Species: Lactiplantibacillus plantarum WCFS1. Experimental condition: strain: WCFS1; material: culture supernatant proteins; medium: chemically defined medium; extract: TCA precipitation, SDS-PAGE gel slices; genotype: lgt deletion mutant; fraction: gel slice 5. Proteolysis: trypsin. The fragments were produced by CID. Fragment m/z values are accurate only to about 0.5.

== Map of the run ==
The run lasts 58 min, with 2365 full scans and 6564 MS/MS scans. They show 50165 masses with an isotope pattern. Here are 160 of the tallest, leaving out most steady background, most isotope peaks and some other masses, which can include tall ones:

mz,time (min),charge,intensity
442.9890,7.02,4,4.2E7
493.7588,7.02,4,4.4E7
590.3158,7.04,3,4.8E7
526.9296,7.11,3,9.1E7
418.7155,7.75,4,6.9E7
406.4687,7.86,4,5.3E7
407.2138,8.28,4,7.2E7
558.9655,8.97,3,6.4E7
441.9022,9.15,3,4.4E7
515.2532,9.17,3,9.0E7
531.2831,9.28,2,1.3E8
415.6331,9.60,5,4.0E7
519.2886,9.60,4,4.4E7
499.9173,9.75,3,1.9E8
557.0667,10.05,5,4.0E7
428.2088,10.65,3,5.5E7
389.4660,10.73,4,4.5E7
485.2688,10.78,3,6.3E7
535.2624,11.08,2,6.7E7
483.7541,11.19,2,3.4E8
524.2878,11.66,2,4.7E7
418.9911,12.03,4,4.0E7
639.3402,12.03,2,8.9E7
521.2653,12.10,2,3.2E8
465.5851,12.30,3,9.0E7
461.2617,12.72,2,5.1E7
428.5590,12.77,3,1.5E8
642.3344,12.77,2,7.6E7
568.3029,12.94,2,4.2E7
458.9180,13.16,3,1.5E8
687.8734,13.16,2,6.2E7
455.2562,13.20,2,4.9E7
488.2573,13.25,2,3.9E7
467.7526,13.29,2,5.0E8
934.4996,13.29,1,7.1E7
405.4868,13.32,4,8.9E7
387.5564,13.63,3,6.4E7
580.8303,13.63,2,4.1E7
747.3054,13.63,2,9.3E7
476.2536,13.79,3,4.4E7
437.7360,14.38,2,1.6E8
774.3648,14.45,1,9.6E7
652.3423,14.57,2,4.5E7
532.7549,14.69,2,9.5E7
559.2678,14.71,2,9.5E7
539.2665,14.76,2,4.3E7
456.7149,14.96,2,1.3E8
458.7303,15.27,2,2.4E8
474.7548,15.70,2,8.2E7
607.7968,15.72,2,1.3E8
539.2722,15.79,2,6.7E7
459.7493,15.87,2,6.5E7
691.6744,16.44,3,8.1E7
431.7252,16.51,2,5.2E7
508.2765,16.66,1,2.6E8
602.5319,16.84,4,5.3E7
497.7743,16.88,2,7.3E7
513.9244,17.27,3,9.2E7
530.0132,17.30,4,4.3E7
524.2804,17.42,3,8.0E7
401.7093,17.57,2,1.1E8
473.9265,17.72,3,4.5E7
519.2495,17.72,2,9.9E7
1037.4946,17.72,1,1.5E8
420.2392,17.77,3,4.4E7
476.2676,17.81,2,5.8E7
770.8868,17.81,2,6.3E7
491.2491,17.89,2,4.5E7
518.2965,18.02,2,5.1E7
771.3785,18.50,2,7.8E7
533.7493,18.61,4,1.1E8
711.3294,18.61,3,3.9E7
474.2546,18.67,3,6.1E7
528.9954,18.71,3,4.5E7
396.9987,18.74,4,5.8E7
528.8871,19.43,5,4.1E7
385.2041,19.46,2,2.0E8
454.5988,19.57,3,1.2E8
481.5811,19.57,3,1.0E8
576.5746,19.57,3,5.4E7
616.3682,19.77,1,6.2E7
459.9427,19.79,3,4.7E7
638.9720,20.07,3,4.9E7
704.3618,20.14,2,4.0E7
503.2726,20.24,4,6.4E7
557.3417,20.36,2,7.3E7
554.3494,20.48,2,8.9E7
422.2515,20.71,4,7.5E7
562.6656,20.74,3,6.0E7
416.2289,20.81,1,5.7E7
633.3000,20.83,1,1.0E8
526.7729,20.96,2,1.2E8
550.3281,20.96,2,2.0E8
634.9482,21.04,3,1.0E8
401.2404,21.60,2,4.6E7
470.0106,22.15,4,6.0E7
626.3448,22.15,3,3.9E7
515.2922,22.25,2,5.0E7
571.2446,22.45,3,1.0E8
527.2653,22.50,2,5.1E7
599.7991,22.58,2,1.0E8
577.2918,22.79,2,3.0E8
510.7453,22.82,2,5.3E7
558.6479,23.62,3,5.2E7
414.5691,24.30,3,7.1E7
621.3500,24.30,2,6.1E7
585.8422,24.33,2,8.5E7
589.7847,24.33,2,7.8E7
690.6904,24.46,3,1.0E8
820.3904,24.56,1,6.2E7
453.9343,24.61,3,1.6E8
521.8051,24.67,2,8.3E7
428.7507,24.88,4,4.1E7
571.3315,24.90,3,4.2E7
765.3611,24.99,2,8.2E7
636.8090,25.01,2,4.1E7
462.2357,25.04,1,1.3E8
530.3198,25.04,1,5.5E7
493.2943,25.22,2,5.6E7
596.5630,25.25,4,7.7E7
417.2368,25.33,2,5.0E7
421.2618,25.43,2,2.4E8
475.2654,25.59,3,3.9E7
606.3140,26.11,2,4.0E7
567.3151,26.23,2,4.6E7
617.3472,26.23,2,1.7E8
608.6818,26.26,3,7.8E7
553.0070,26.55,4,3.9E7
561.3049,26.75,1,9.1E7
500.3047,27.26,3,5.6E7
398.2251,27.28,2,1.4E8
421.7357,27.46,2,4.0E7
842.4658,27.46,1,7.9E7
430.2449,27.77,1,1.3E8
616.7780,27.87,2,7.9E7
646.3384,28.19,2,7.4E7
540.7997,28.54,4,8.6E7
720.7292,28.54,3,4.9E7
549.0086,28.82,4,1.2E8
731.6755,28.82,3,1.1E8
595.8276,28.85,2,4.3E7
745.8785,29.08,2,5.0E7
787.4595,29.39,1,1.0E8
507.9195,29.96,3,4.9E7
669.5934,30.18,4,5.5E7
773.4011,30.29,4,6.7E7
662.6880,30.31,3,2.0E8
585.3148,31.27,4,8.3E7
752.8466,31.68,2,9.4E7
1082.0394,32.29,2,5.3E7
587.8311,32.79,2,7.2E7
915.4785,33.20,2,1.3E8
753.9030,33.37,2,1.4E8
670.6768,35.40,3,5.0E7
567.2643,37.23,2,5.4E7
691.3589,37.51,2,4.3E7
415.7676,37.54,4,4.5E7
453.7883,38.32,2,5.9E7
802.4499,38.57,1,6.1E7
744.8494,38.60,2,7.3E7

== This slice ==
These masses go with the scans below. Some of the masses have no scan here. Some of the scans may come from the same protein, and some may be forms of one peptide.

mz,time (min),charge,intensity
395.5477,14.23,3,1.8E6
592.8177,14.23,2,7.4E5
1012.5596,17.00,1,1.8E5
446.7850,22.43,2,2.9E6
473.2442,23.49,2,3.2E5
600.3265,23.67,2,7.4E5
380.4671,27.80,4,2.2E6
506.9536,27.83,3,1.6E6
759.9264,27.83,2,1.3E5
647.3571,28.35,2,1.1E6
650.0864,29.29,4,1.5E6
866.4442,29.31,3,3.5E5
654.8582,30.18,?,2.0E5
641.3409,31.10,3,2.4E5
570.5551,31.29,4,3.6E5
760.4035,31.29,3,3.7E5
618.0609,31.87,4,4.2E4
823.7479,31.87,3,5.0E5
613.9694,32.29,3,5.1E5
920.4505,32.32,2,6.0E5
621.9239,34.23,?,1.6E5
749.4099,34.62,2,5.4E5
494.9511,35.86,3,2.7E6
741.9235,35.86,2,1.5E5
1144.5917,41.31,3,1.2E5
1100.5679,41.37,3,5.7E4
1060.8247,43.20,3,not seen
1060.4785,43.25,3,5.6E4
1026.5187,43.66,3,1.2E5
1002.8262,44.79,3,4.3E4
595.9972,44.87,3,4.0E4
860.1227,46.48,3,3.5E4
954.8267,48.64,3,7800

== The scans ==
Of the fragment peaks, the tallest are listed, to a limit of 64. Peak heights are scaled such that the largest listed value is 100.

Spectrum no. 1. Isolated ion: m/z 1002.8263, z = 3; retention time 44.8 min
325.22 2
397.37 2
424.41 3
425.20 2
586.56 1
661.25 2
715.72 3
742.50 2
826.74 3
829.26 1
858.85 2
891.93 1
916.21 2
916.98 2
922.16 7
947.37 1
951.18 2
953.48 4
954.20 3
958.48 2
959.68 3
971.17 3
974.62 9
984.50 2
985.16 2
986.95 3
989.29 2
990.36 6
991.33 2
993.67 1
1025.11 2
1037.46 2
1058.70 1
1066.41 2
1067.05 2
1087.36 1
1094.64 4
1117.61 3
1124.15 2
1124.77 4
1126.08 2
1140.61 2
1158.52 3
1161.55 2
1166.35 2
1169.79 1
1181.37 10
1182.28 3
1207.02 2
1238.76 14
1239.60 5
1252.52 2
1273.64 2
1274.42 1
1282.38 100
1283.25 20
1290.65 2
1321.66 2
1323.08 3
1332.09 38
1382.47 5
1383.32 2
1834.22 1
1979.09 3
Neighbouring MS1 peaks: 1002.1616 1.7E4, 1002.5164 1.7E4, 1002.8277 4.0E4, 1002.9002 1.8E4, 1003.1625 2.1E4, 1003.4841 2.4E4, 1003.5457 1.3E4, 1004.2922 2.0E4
Best match: AGLTVSDN[Deamidated]DLADYWYYQVSKEPIAASK at M+1 (confidence 0.50); alternatively AGLTVSDNDLADYWYYQ[Deamidated]VSKEPIAASK at M+1 (confidence 0.35); alternatively anything else (confidence 0.15)
Peak assignments, assuming the first: {"b5-18": 424.41, "y24^3": 922.16, "y16^2": 974.62, "y20^2": 1181.37, "y21^2": 1238.76, "y22-18^2": 1273.64, "y22^2": 1282.38, "y23-18^2": 1323.08, "y23^2": 1332.09, "y24^2": 1382.47}

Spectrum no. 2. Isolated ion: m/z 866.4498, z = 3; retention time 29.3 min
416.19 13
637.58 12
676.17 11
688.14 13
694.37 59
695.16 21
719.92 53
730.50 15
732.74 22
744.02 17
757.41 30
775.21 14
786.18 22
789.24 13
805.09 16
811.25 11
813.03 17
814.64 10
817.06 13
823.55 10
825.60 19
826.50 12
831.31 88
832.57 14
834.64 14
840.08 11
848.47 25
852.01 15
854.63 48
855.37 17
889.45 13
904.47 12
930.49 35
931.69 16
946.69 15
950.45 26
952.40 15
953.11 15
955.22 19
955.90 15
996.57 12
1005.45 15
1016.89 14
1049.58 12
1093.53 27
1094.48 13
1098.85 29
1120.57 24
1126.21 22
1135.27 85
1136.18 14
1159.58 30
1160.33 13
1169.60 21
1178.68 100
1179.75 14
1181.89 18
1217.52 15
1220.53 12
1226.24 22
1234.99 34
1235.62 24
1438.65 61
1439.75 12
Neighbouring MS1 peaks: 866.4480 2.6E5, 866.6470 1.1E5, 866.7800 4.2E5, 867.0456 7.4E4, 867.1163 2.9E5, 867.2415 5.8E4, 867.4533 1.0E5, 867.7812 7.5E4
Best match: KISPYVNQQTPTFYVHGFQGSAK (confidence 0.99)
Peak assignments: {"y8^2": 416.19, "y7": 694.37, "y13^2": 719.92, "b13-18^2": 744.02, "b14-18^2 or y15-18^2": 825.60, "y8": 831.31, "y15^2 or b14^2": 834.64, "y9 or b8": 930.49, "b16^2": 952.40, "y18^2": 1005.45, "y10": 1093.53, "y10 13C": 1094.48, "y20^2": 1135.27, "b10": 1159.58, "y21^2": 1178.68, "b22^2 or y22-18^2": 1226.24, "y22^2": 1234.99, "y13": 1438.65, "y13 13C": 1439.75}

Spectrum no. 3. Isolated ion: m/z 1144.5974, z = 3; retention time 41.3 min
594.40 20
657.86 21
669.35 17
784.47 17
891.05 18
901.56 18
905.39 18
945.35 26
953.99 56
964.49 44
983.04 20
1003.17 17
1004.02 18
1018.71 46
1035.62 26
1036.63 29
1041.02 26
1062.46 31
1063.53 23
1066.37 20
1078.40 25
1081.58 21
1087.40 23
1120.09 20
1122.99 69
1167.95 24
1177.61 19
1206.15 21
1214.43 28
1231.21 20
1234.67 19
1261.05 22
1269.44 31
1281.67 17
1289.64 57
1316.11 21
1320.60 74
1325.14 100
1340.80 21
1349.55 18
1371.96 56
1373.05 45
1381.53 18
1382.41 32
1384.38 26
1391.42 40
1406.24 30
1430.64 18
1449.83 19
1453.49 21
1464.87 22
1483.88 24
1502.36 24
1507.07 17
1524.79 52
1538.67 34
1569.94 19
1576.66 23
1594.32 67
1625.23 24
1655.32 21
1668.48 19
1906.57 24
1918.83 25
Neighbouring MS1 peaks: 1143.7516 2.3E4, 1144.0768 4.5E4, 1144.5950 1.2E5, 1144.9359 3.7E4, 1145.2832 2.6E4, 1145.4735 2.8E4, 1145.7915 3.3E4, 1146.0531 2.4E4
Best match: INKLVTIAGPFDGVVGEDDVANQNSFLTSGQPK at M+1 (confidence 0.70); alternatively IN[Deamidated]KLVTIAGPFDGVVGEDDVANQNSFLTSGQPK (confidence 0.20)
The extra dalton could be deamidation or an isotope peak.
Peak assignments, assuming the first: {"b6": 669.35, "y18^2": 953.99, "y9": 964.49, "y10": 1078.40, "y21^2": 1081.58, "y24^2": 1261.05, "b12": 1269.44, "y25^2": 1289.64, "y26-18^2": 1316.11, "y12": 1320.60, "y26^2": 1325.14, "y27^2": 1381.53, "y13": 1391.42, "b15": 1524.79, "y30^2": 1538.67, "b31^2": 1594.32}

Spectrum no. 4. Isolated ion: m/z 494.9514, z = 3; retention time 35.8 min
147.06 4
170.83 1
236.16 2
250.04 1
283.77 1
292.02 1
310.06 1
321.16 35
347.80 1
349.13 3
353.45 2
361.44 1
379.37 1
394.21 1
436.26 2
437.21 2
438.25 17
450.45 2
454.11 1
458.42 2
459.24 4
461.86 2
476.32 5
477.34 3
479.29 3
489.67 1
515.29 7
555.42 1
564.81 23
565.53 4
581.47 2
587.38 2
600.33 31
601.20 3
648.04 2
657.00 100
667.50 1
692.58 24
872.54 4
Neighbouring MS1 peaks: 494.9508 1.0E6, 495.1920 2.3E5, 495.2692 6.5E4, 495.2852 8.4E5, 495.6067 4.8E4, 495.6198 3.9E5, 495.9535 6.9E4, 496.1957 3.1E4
Best match: VALAVDRFLWHR (confidence 0.99)
Peak assignments: {"y10^3": 438.25, "y7^2": 515.29, "y8^2": 564.81, "y9^2": 600.33, "y10^2": 657.00, "y11^2": 692.58, "b8": 872.54}

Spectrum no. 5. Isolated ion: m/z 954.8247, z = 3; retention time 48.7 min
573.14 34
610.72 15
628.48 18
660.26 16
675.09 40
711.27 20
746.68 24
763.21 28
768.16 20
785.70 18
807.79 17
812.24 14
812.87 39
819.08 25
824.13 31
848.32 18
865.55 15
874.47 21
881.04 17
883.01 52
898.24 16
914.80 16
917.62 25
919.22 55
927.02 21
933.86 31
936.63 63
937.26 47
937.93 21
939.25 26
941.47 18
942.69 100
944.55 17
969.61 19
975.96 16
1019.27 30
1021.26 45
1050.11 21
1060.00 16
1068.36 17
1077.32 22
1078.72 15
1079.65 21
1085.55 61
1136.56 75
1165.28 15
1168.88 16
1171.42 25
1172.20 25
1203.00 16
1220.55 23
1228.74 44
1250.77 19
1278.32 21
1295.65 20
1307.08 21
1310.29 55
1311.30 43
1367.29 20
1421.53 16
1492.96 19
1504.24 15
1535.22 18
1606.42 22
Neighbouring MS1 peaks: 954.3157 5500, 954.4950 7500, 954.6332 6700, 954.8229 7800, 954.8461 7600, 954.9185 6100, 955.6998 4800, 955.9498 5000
Best match: QLYNATEIYSANAAITALGDAVAGTPHK at M+2 (confidence 0.55); alternatively QLYN[Deamidated]ATEIYSANAAITALGDAVAGTPHK at M+1 (confidence 0.15); alternatively Q[Deamidated]LYNATEIYSANAAITALGDAVAGTPHK at M+1 (confidence 0.15)
The extra dalton could be deamidation or an isotope peak.
Peak assignments, assuming the first: {"y15^2": 711.27, "b15^2": 812.87, "y19^2": 883.01, "y21^2": 1021.26, "y22^2": 1085.55, "y12": 1136.56, "y25^2": 1228.74, "y26^2": 1310.29, "b13-18 or y15": 1421.53, "y16": 1492.96}

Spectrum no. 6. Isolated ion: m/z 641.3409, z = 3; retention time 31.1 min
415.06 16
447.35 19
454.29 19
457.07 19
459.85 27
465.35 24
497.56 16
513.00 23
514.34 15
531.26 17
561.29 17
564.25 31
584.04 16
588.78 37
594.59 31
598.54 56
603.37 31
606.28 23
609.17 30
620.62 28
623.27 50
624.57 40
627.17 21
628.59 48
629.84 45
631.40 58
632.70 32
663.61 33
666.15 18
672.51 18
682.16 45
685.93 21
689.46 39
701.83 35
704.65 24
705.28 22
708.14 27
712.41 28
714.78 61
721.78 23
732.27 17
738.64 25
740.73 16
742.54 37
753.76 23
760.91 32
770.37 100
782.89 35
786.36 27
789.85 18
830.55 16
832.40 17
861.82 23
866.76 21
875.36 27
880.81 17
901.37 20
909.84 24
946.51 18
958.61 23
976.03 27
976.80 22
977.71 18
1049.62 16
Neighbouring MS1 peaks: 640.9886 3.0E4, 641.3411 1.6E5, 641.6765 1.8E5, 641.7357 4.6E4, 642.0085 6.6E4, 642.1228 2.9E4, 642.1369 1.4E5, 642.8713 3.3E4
Best match: LKGVVTNYADTAELNWK (confidence 0.99)
Peak assignments: {"y3": 447.35, "b5": 497.56, "b10^2": 531.26, "b6": 598.54, "b13^2": 682.16, "y5": 689.46, "b7": 712.41, "b14^2": 738.64, "b9": 946.51}

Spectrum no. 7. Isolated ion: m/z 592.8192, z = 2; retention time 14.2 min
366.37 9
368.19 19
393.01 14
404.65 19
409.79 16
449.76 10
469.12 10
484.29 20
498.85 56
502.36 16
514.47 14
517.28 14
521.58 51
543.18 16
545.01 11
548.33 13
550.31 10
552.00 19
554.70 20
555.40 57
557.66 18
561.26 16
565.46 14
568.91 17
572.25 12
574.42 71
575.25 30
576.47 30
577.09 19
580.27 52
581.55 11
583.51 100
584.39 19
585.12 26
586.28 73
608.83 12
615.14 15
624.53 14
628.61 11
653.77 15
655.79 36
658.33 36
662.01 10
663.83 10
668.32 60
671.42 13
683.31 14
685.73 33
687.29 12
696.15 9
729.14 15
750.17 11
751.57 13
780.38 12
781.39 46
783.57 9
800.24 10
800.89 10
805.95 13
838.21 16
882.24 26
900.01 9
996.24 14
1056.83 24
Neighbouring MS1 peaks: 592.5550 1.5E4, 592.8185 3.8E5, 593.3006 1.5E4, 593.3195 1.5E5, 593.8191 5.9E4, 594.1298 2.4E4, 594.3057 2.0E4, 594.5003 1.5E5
Best match: STNTLIAHAEK (confidence 0.99)
Peak assignments: {"y4": 484.29, "y9^2": 498.85, "b5": 517.28, "y5": 555.40, "prec-18^2": 583.51, "y6": 668.32, "b7-18": 683.31, "y7": 781.39}

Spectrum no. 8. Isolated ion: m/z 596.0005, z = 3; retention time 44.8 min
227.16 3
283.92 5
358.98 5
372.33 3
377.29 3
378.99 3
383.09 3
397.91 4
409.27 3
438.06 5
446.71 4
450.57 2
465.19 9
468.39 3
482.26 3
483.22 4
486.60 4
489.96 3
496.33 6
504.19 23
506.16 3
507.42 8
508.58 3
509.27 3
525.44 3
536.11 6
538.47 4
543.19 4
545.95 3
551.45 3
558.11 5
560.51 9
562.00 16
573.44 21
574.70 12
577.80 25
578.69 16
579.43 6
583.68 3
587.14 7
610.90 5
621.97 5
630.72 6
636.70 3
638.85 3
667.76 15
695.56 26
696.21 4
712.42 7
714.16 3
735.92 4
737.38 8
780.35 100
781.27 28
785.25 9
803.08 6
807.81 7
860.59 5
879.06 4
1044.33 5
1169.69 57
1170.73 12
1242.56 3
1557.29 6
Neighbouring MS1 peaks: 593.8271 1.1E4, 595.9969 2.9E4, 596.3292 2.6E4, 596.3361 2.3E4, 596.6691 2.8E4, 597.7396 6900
Best match: LIGIFPTIGYAAWHRA (confidence 0.99)
Peak assignments: {"b2": 227.16, "y3": 383.09, "b10^2": 538.47, "b15-18^3": 560.51, "y10^2": 573.44, "y11^2": 621.97, "y12^2": 695.56, "y14^2": 780.35, "y11": 1242.56}

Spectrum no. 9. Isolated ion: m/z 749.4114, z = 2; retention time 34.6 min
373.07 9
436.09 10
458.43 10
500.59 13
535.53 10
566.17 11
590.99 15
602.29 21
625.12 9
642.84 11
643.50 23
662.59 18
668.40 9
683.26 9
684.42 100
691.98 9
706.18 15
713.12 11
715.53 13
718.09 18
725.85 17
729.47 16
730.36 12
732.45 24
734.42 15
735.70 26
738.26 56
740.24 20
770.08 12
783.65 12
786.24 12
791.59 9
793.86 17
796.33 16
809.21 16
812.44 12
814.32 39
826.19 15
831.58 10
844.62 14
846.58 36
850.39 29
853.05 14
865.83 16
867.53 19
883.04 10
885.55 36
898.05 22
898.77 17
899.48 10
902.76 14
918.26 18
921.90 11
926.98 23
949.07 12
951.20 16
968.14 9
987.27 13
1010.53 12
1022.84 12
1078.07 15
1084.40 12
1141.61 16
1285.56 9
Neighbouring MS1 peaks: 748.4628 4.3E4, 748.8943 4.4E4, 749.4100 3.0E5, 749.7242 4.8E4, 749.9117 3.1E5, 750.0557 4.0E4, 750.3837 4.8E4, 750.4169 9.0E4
Best match: VIGSGWDVPLNNVK (confidence 0.90)
Peak assignments: {"y12^2": 643.50, "y6": 684.42, "b7": 715.53, "y7": 783.65, "b8-18": 796.33, "b8": 814.32, "y9": 1084.40, "y10": 1141.61, "y12": 1285.56}

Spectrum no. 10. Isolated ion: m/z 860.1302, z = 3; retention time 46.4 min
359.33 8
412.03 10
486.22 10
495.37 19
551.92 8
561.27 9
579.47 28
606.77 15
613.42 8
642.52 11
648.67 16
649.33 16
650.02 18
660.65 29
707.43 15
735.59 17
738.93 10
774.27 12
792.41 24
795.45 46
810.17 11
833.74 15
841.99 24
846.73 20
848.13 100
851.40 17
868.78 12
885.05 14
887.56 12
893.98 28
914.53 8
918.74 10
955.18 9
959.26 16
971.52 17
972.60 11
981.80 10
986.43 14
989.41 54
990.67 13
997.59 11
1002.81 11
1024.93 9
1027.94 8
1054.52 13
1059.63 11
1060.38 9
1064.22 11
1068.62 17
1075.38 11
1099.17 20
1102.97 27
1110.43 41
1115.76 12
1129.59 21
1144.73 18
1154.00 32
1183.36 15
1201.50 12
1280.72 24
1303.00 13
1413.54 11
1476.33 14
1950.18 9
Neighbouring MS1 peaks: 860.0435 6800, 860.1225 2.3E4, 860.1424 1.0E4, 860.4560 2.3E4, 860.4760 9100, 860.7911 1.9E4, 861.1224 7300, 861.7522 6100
Best match: LFSGQTSAPIDYPVIPSVVFTSPR (confidence 0.90)
Peak assignments: {"y3": 359.33, "y9^2": 495.37, "y10^2": 551.92, "y12^2": 650.02, "b14^2": 738.93, "b8": 792.41, "b15^2": 795.45, "y16-18^2": 885.05, "b17^2": 887.56, "y16^2": 893.98, "y9-18": 971.52, "y9-18 13C": 972.60, "b19^2": 986.43, "y9": 989.41, "b20^2": 1060.38, "b21^2": 1110.43, "b22^2": 1154.00, "y11": 1201.50, "b12": 1280.72}

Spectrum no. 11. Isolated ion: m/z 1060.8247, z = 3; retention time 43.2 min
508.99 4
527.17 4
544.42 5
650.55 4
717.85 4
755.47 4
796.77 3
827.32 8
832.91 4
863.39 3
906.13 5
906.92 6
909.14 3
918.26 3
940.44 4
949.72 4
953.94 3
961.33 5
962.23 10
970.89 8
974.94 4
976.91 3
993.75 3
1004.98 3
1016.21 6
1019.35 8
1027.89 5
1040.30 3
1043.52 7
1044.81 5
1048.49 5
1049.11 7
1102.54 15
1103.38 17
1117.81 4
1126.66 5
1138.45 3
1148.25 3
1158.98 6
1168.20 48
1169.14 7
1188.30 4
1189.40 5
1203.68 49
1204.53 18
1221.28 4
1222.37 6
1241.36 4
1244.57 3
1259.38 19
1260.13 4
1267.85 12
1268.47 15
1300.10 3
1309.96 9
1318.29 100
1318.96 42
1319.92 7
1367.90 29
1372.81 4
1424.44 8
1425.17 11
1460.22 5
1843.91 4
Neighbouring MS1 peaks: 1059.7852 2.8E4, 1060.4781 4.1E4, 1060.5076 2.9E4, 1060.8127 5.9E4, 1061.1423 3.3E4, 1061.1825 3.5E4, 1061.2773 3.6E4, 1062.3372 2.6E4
Best match: DGSANVTQAMTYQFDDDYHGVFNVQDLK at M+2 (confidence 0.80); alternatively DGSANVTQAMTYQ[Deamidated]FDDDYHGVFNVQDLK at M+1 (confidence 0.05); alternatively DGSANVTQ[Deamidated]AMTYQFDDDYHGVFNVQDLK at M+1 (confidence 0.05)
The extra dalton could be deamidation or an isotope peak.
Peak assignments, assuming the first: {"b6-17": 527.17, "b6": 544.42, "y12^2": 717.85, "b9-17": 827.32, "y14^2": 832.91, "y7": 863.39, "y9": 1019.35, "a11": 1048.49, "y18^2": 1102.54, "y19^2": 1168.20, "y20^2": 1203.68, "y21-17^2": 1259.38, "y21^2": 1267.85, "y22-17^2": 1309.96, "y22^2": 1318.29, "y23^2": 1367.90, "y24^2": 1424.44}

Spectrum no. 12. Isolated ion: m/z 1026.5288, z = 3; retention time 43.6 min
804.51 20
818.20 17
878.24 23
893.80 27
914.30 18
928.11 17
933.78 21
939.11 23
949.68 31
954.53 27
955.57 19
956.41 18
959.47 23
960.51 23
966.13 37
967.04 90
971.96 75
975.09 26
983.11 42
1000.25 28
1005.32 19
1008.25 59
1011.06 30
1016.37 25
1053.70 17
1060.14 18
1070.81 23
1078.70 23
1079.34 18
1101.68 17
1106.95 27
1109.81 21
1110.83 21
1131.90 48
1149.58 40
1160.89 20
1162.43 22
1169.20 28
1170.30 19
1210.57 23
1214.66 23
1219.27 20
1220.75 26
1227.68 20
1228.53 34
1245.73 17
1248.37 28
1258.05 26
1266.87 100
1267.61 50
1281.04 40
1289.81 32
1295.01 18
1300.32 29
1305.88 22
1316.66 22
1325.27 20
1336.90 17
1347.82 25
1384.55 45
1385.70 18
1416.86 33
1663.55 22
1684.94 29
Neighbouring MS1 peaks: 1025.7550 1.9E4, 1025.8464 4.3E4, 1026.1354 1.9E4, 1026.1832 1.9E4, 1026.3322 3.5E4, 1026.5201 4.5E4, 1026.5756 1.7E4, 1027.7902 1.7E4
Best match: LVTIAGPFDGVVGEDDVANQNSFLTSGQPK at M+2 (confidence 0.20); alternatively LVTIAGPFDGVVGEDDVAN[Deamidated]QNSFLTSGQPK at M+1 (confidence 0.15); alternatively LVTIAGPFDGVVGEDDVANQN[Deamidated]SFLTSGQPK at M+1 (confidence 0.05); alternatively LVTIAGPFDGVVGEDDVANQ[Deamidated]NSFLTSGQPK at M+1 (confidence 0.05); alternatively anything else (confidence 0.55)
The extra dalton could be deamidation or an isotope peak.
Peak assignments, assuming the first: {"b11": 1070.81, "y10": 1078.70, "b25^2": 1281.04, "y25^2": 1289.81, "y26^2": 1325.27, "b28^2": 1416.86, "b17": 1684.94}

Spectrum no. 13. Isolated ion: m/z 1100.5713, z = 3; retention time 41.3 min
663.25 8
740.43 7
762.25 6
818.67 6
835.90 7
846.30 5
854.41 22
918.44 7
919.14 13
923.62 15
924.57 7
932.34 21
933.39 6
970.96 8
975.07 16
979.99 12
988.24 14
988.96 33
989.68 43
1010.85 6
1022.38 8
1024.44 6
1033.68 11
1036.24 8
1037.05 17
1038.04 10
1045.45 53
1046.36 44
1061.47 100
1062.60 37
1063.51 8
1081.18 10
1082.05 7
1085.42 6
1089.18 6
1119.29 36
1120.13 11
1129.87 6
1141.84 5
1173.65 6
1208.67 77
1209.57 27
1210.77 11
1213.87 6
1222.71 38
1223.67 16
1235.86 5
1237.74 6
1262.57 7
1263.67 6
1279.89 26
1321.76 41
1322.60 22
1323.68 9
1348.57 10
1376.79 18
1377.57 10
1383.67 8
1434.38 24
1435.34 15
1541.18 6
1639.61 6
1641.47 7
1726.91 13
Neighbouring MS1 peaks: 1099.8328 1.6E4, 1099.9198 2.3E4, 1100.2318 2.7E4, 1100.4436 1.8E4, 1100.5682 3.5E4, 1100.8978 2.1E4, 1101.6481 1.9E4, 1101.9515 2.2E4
Best match: VTMTLGHNPANQFVESHLLFPTTVTATNTR at M+2 (confidence 0.98)
Peak assignments: {"y6": 663.25, "b7": 740.43, "y7": 762.25, "b8": 854.41, "y25^3": 918.44, "b17-18^2 or a9": 923.62, "b17^2": 932.34, "b18-18^2": 979.99, "b18^2": 988.96, "b10": 1022.38, "b19^2": 1045.45, "y10": 1061.47, "y10 13C": 1062.60, "b20^2": 1119.29, "y11": 1208.67, "y11 13C": 1209.57, "y22^2": 1222.71, "y23^2": 1279.89, "y12": 1321.76, "y12 13C": 1322.60, "y24^2": 1348.57, "y25^2": 1376.79, "a13": 1383.67, "b15": 1639.61, "b16": 1726.91}

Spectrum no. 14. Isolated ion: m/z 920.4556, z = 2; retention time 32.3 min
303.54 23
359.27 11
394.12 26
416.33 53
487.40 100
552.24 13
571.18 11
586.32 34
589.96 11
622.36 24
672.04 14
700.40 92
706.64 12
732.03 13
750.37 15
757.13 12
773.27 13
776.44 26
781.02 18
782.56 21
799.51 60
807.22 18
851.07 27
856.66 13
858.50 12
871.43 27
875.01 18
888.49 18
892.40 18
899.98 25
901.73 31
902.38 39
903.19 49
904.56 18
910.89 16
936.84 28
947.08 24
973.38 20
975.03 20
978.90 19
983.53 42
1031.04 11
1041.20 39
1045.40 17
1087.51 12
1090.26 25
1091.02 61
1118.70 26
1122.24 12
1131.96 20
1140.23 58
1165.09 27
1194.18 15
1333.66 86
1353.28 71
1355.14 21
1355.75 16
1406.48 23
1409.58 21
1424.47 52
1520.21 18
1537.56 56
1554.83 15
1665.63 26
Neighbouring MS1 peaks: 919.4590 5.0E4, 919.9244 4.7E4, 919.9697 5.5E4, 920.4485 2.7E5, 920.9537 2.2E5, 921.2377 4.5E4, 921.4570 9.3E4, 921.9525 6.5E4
Best match: DYDIDQYQVNVAIQR (confidence 0.99)
Peak assignments: {"b3": 394.12, "y3": 416.33, "y4": 487.40, "y5": 586.32, "b5": 622.36, "y6": 700.40, "b6": 750.37, "y7": 799.51, "b8": 1041.20, "b9": 1140.23, "y11": 1333.66, "b12-18": 1406.48, "b12": 1424.47, "b13": 1537.56, "b14": 1665.63}

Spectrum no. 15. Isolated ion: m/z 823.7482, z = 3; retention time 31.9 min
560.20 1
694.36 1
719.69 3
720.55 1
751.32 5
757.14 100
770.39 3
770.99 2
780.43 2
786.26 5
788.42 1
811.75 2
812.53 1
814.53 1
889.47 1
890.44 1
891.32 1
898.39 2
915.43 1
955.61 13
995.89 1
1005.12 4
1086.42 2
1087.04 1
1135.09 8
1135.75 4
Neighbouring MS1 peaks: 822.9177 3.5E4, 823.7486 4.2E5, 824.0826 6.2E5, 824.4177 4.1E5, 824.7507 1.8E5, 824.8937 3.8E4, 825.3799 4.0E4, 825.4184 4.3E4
Against scan 2, this peptide measures about 128.10 Da lighter. The peaks in common include scan 2's y13^2, y18^2 and y20^2.
Best match: ISPYVNQQTPTFYVHGFQGSAK (confidence 0.90)
Peak assignments: {"y13^2": 719.69, "y20^3": 757.14, "y21^3": 786.26, "y17^2": 955.61, "y18^2": 1005.12, "y20^2": 1135.09}

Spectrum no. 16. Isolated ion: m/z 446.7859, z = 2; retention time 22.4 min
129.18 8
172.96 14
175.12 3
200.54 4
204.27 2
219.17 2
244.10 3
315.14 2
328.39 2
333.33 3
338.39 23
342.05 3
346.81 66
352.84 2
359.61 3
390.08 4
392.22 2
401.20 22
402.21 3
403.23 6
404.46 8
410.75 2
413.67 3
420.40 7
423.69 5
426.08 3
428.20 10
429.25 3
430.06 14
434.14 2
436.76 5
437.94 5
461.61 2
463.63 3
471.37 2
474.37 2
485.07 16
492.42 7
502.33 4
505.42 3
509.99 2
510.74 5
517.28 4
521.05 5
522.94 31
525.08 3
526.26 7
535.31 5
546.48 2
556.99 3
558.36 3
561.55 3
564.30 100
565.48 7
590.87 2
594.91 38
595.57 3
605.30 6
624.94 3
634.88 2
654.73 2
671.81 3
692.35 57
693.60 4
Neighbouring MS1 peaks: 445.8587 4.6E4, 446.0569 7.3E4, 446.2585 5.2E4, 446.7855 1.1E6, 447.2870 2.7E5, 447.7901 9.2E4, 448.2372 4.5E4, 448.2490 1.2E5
Best match: SIKYLLR (confidence 0.99)
Peak assignments: {"a2": 172.96, "y1": 175.12, "y5^2": 346.81, "y3": 401.20, "y3 13C": 402.21, "y4": 564.30, "y4 13C": 565.48, "b5": 605.30, "y5": 692.35}

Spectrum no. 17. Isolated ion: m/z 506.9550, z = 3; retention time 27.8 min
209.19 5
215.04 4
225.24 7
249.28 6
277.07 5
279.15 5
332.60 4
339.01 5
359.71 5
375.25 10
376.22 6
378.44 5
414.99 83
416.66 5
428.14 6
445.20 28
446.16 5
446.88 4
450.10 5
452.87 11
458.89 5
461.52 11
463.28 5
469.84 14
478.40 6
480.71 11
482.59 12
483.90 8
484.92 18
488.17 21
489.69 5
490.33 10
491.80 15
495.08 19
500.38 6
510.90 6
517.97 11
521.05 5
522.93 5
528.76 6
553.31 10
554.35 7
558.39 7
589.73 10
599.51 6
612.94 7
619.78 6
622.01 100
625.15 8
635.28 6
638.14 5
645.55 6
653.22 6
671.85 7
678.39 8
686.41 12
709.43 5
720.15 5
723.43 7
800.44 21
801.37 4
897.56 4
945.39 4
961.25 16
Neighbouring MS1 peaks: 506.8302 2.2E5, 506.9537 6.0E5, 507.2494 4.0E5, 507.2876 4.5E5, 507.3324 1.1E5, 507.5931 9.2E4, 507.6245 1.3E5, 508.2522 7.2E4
Best match: YLHAAYELLAAKR (confidence 0.99)
Peak assignments: {"b2": 277.07, "y11^3": 414.99, "y4": 445.20, "y4 13C": 446.16, "y12^3": 452.87, "y8^2": 482.59, "y9^2": 517.97, "y10^2": 553.31, "y5": 558.39, "y11^2": 622.01, "y12^2": 678.39, "y7": 800.44, "y7 13C": 801.37, "b8": 961.25}

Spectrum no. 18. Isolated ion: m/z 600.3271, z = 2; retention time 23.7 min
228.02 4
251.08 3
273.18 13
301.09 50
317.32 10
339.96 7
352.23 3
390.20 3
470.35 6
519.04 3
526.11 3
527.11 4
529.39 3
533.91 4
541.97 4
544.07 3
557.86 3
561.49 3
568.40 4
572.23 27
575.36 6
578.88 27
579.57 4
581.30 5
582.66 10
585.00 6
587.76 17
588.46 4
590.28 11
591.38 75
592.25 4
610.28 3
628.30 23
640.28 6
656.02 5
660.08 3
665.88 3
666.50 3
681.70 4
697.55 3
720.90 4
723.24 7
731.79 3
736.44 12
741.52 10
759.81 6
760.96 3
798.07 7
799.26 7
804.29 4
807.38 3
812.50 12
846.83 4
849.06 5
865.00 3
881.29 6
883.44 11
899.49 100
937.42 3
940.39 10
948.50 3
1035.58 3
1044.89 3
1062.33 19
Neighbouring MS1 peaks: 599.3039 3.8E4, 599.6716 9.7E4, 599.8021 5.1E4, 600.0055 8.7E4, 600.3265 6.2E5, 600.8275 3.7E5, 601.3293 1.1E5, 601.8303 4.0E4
Best match: HYSALPVDGLK (confidence 0.99)
Peak assignments: {"a2": 273.18, "b2": 301.09, "y3": 317.32, "b5": 572.23, "prec-18^2": 591.38, "y6-18": 610.28, "y6": 628.30, "y7": 741.52, "y8": 812.50, "b8": 883.44, "y9": 899.49, "b9": 940.39, "b10-18": 1035.58}

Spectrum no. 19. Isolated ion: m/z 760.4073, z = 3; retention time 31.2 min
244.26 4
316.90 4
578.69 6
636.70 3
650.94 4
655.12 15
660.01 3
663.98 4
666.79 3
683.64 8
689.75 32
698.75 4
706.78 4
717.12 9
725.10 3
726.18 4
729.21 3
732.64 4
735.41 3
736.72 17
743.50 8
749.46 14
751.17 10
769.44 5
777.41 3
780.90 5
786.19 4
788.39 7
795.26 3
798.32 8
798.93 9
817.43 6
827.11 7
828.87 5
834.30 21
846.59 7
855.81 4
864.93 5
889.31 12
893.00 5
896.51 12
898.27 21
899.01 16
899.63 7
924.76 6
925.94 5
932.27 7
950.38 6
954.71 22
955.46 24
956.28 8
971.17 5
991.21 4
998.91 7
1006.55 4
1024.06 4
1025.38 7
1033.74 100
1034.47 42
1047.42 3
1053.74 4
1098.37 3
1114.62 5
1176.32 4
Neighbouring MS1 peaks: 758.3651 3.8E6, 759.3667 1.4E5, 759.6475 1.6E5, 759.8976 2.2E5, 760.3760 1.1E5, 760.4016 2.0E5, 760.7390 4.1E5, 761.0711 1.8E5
Best match: NVSALQAWTHGPLSGQTKVER (confidence 0.90)
Peak assignments: {"y12^2": 655.12, "y19^3": 689.75, "y14^2": 798.32, "y7": 817.43, "y15^2": 834.30, "y16-18^2 or y16-17^2": 889.31, "y16^2": 898.27, "y17^2": 954.71, "y19^2": 1033.74, "y10": 1114.62}

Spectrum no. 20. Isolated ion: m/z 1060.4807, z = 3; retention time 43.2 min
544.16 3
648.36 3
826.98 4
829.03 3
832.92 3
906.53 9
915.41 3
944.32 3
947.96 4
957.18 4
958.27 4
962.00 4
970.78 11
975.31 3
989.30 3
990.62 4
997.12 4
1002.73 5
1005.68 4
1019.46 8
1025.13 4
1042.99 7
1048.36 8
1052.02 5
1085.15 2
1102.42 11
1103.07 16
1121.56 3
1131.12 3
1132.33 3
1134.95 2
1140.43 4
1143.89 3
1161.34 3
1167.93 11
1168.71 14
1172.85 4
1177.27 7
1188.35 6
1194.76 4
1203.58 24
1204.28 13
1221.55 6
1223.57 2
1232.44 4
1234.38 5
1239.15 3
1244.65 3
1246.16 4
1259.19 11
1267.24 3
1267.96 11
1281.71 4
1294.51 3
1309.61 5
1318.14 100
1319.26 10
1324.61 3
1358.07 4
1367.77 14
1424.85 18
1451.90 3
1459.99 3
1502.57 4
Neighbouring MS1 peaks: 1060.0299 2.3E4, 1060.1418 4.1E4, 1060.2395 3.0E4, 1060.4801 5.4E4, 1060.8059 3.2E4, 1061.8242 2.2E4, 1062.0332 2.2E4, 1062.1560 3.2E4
Best match: DGSANVTQAMTYQFDDDYHGVFNVQDLK at M+1 (confidence 0.95)
Peak assignments: {"b6": 544.16, "y14^2": 832.92, "y15^2": 906.53, "y16^2": 970.78, "b10": 975.31, "y9": 1019.46, "a11": 1048.36, "y17^2": 1052.02, "y18^2": 1102.42, "y19^2": 1167.93, "y20^2": 1203.58, "y21^2": 1267.96, "y22^2": 1318.14, "y23^2": 1367.77, "y24^2": 1424.85}

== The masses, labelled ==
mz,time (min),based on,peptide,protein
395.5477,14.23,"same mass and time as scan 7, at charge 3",STNTLIAHAEK,"Cell surface hydrolase, DUF915 family,membrane-bound (F9UR44)"
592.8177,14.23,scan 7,STNTLIAHAEK,"Cell surface hydrolase, DUF915 family,membrane-bound (F9UR44)"
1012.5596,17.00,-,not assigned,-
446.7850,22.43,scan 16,SIKYLLR,"Cell surface hydrolase, DUF915 family,membrane-bound (F9UR44)"
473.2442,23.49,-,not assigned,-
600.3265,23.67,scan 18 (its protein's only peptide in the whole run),HYSALPVDGLK,dacA1 (rests on one peptide)
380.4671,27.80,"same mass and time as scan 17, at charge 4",YLHAAYELLAAKR,"Cell surface hydrolase, DUF915 family,membrane-bound (F9UR44)"
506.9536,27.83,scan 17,YLHAAYELLAAKR,"Cell surface hydrolase, DUF915 family,membrane-bound (F9UR44)"
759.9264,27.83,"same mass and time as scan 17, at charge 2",YLHAAYELLAAKR,"Cell surface hydrolase, DUF915 family,membrane-bound (F9UR44)"
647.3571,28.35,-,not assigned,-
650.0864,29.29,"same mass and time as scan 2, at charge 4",KISPYVNQQTPTFYVHGFQGSAK,"Cell surface hydrolase, DUF915 family,membrane-bound (F9UR44)"
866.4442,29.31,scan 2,KISPYVNQQTPTFYVHGFQGSAK,"Cell surface hydrolase, DUF915 family,membrane-bound (F9UR44)"
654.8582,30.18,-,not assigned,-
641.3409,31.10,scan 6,LKGVVTNYADTAELNWK,"Hypothetical membrane protein, DUF2207 family (F9US02)"
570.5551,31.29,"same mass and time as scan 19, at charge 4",NVSALQAWTHGPLSGQTKVER,"Hypothetical membrane protein, DUF2207 family (F9US02)"
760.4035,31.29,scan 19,NVSALQAWTHGPLSGQTKVER,"Hypothetical membrane protein, DUF2207 family (F9US02)"
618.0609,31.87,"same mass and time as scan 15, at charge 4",ISPYVNQQTPTFYVHGFQGSAK,"Cell surface hydrolase, DUF915 family,membrane-bound (F9UR44)"
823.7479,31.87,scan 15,ISPYVNQQTPTFYVHGFQGSAK,"Cell surface hydrolase, DUF915 family,membrane-bound (F9UR44)"
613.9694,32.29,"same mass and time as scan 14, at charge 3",DYDIDQYQVNVAIQR,"Hypothetical membrane protein, DUF2207 family (F9US02)"
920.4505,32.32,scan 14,DYDIDQYQVNVAIQR,"Hypothetical membrane protein, DUF2207 family (F9US02)"
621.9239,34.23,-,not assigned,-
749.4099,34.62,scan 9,VIGSGWDVPLNNVK,"Hypothetical membrane protein, DUF2207 family (F9US02)"
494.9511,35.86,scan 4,VALAVDRFLWHR,"Cell surface hydrolase, DUF915 family,membrane-bound (F9UR44)"
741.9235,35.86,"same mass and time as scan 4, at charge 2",VALAVDRFLWHR,"Cell surface hydrolase, DUF915 family,membrane-bound (F9UR44)"
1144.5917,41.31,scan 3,INKLVTIAGPFDGVVGEDDVANQNSFLTSGQPK at M+1 (uncertain),"Cell surface hydrolase, DUF915 family,membrane-bound (F9UR44)"
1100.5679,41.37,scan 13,VTMTLGHNPANQFVESHLLFPTTVTATNTR at M+2,"Hypothetical membrane protein, DUF2207 family (F9US02)"
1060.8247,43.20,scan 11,DGSANVTQAMTYQFDDDYHGVFNVQDLK at M+2 (uncertain),"Hypothetical membrane protein, DUF2207 family (F9US02)"
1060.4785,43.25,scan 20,DGSANVTQAMTYQFDDDYHGVFNVQDLK at M+1,"Hypothetical membrane protein, DUF2207 family (F9US02)"
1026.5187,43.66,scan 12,LVTIAGPFDGVVGEDDVANQNSFLTSGQPK at M+2 (only a guess),"Cell surface hydrolase, DUF915 family,membrane-bound (F9UR44), if the peptide is right"
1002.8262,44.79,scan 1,AGLTVSDN[Deamidated]DLADYWYYQVSKEPIAASK at M+1 (uncertain),gshR4
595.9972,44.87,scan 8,LIGIFPTIGYAAWHRA,gshR4
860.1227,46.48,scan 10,LFSGQTSAPIDYPVIPSVVFTSPR,gshR4
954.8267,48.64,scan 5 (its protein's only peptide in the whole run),QLYNATEIYSANAAITALGDAVAGTPHK at M+2 (uncertain),dacA1 (rests on one peptide)

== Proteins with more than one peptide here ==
- Scans 1, 8 and 10: 3 peptides of Glutathione reductase (gshR4, F9UTG0). These scans cover residues 324-347, 361-387 and 429-444 of its 444 residues.
- Scans 2, 3, 4, 7, 15, 16 and 17: 7 peptides of Cell surface hydrolase, DUF915 family,membrane-bound (lp_2519, F9UR44). These scans cover residues 38-71, 165-210, 243-249 and 276-287 of its 287 residues. Scan 12 may belong here too.
- Scans 5 and 18: 2 peptides of serine-type D-Ala-D-Ala carboxypeptidase (dacA1, F9UT98). These scans cover residues 126-153 and 253-263 of its 444 residues.
- Scans 6, 9, 11, 13, 14, 19 and 20: 6 peptides of Hypothetical membrane protein, DUF2207 family (lp_2914, F9US02). These scans cover residues 32-74, 138-168, 177-197 and 202-231 of its 610 residues.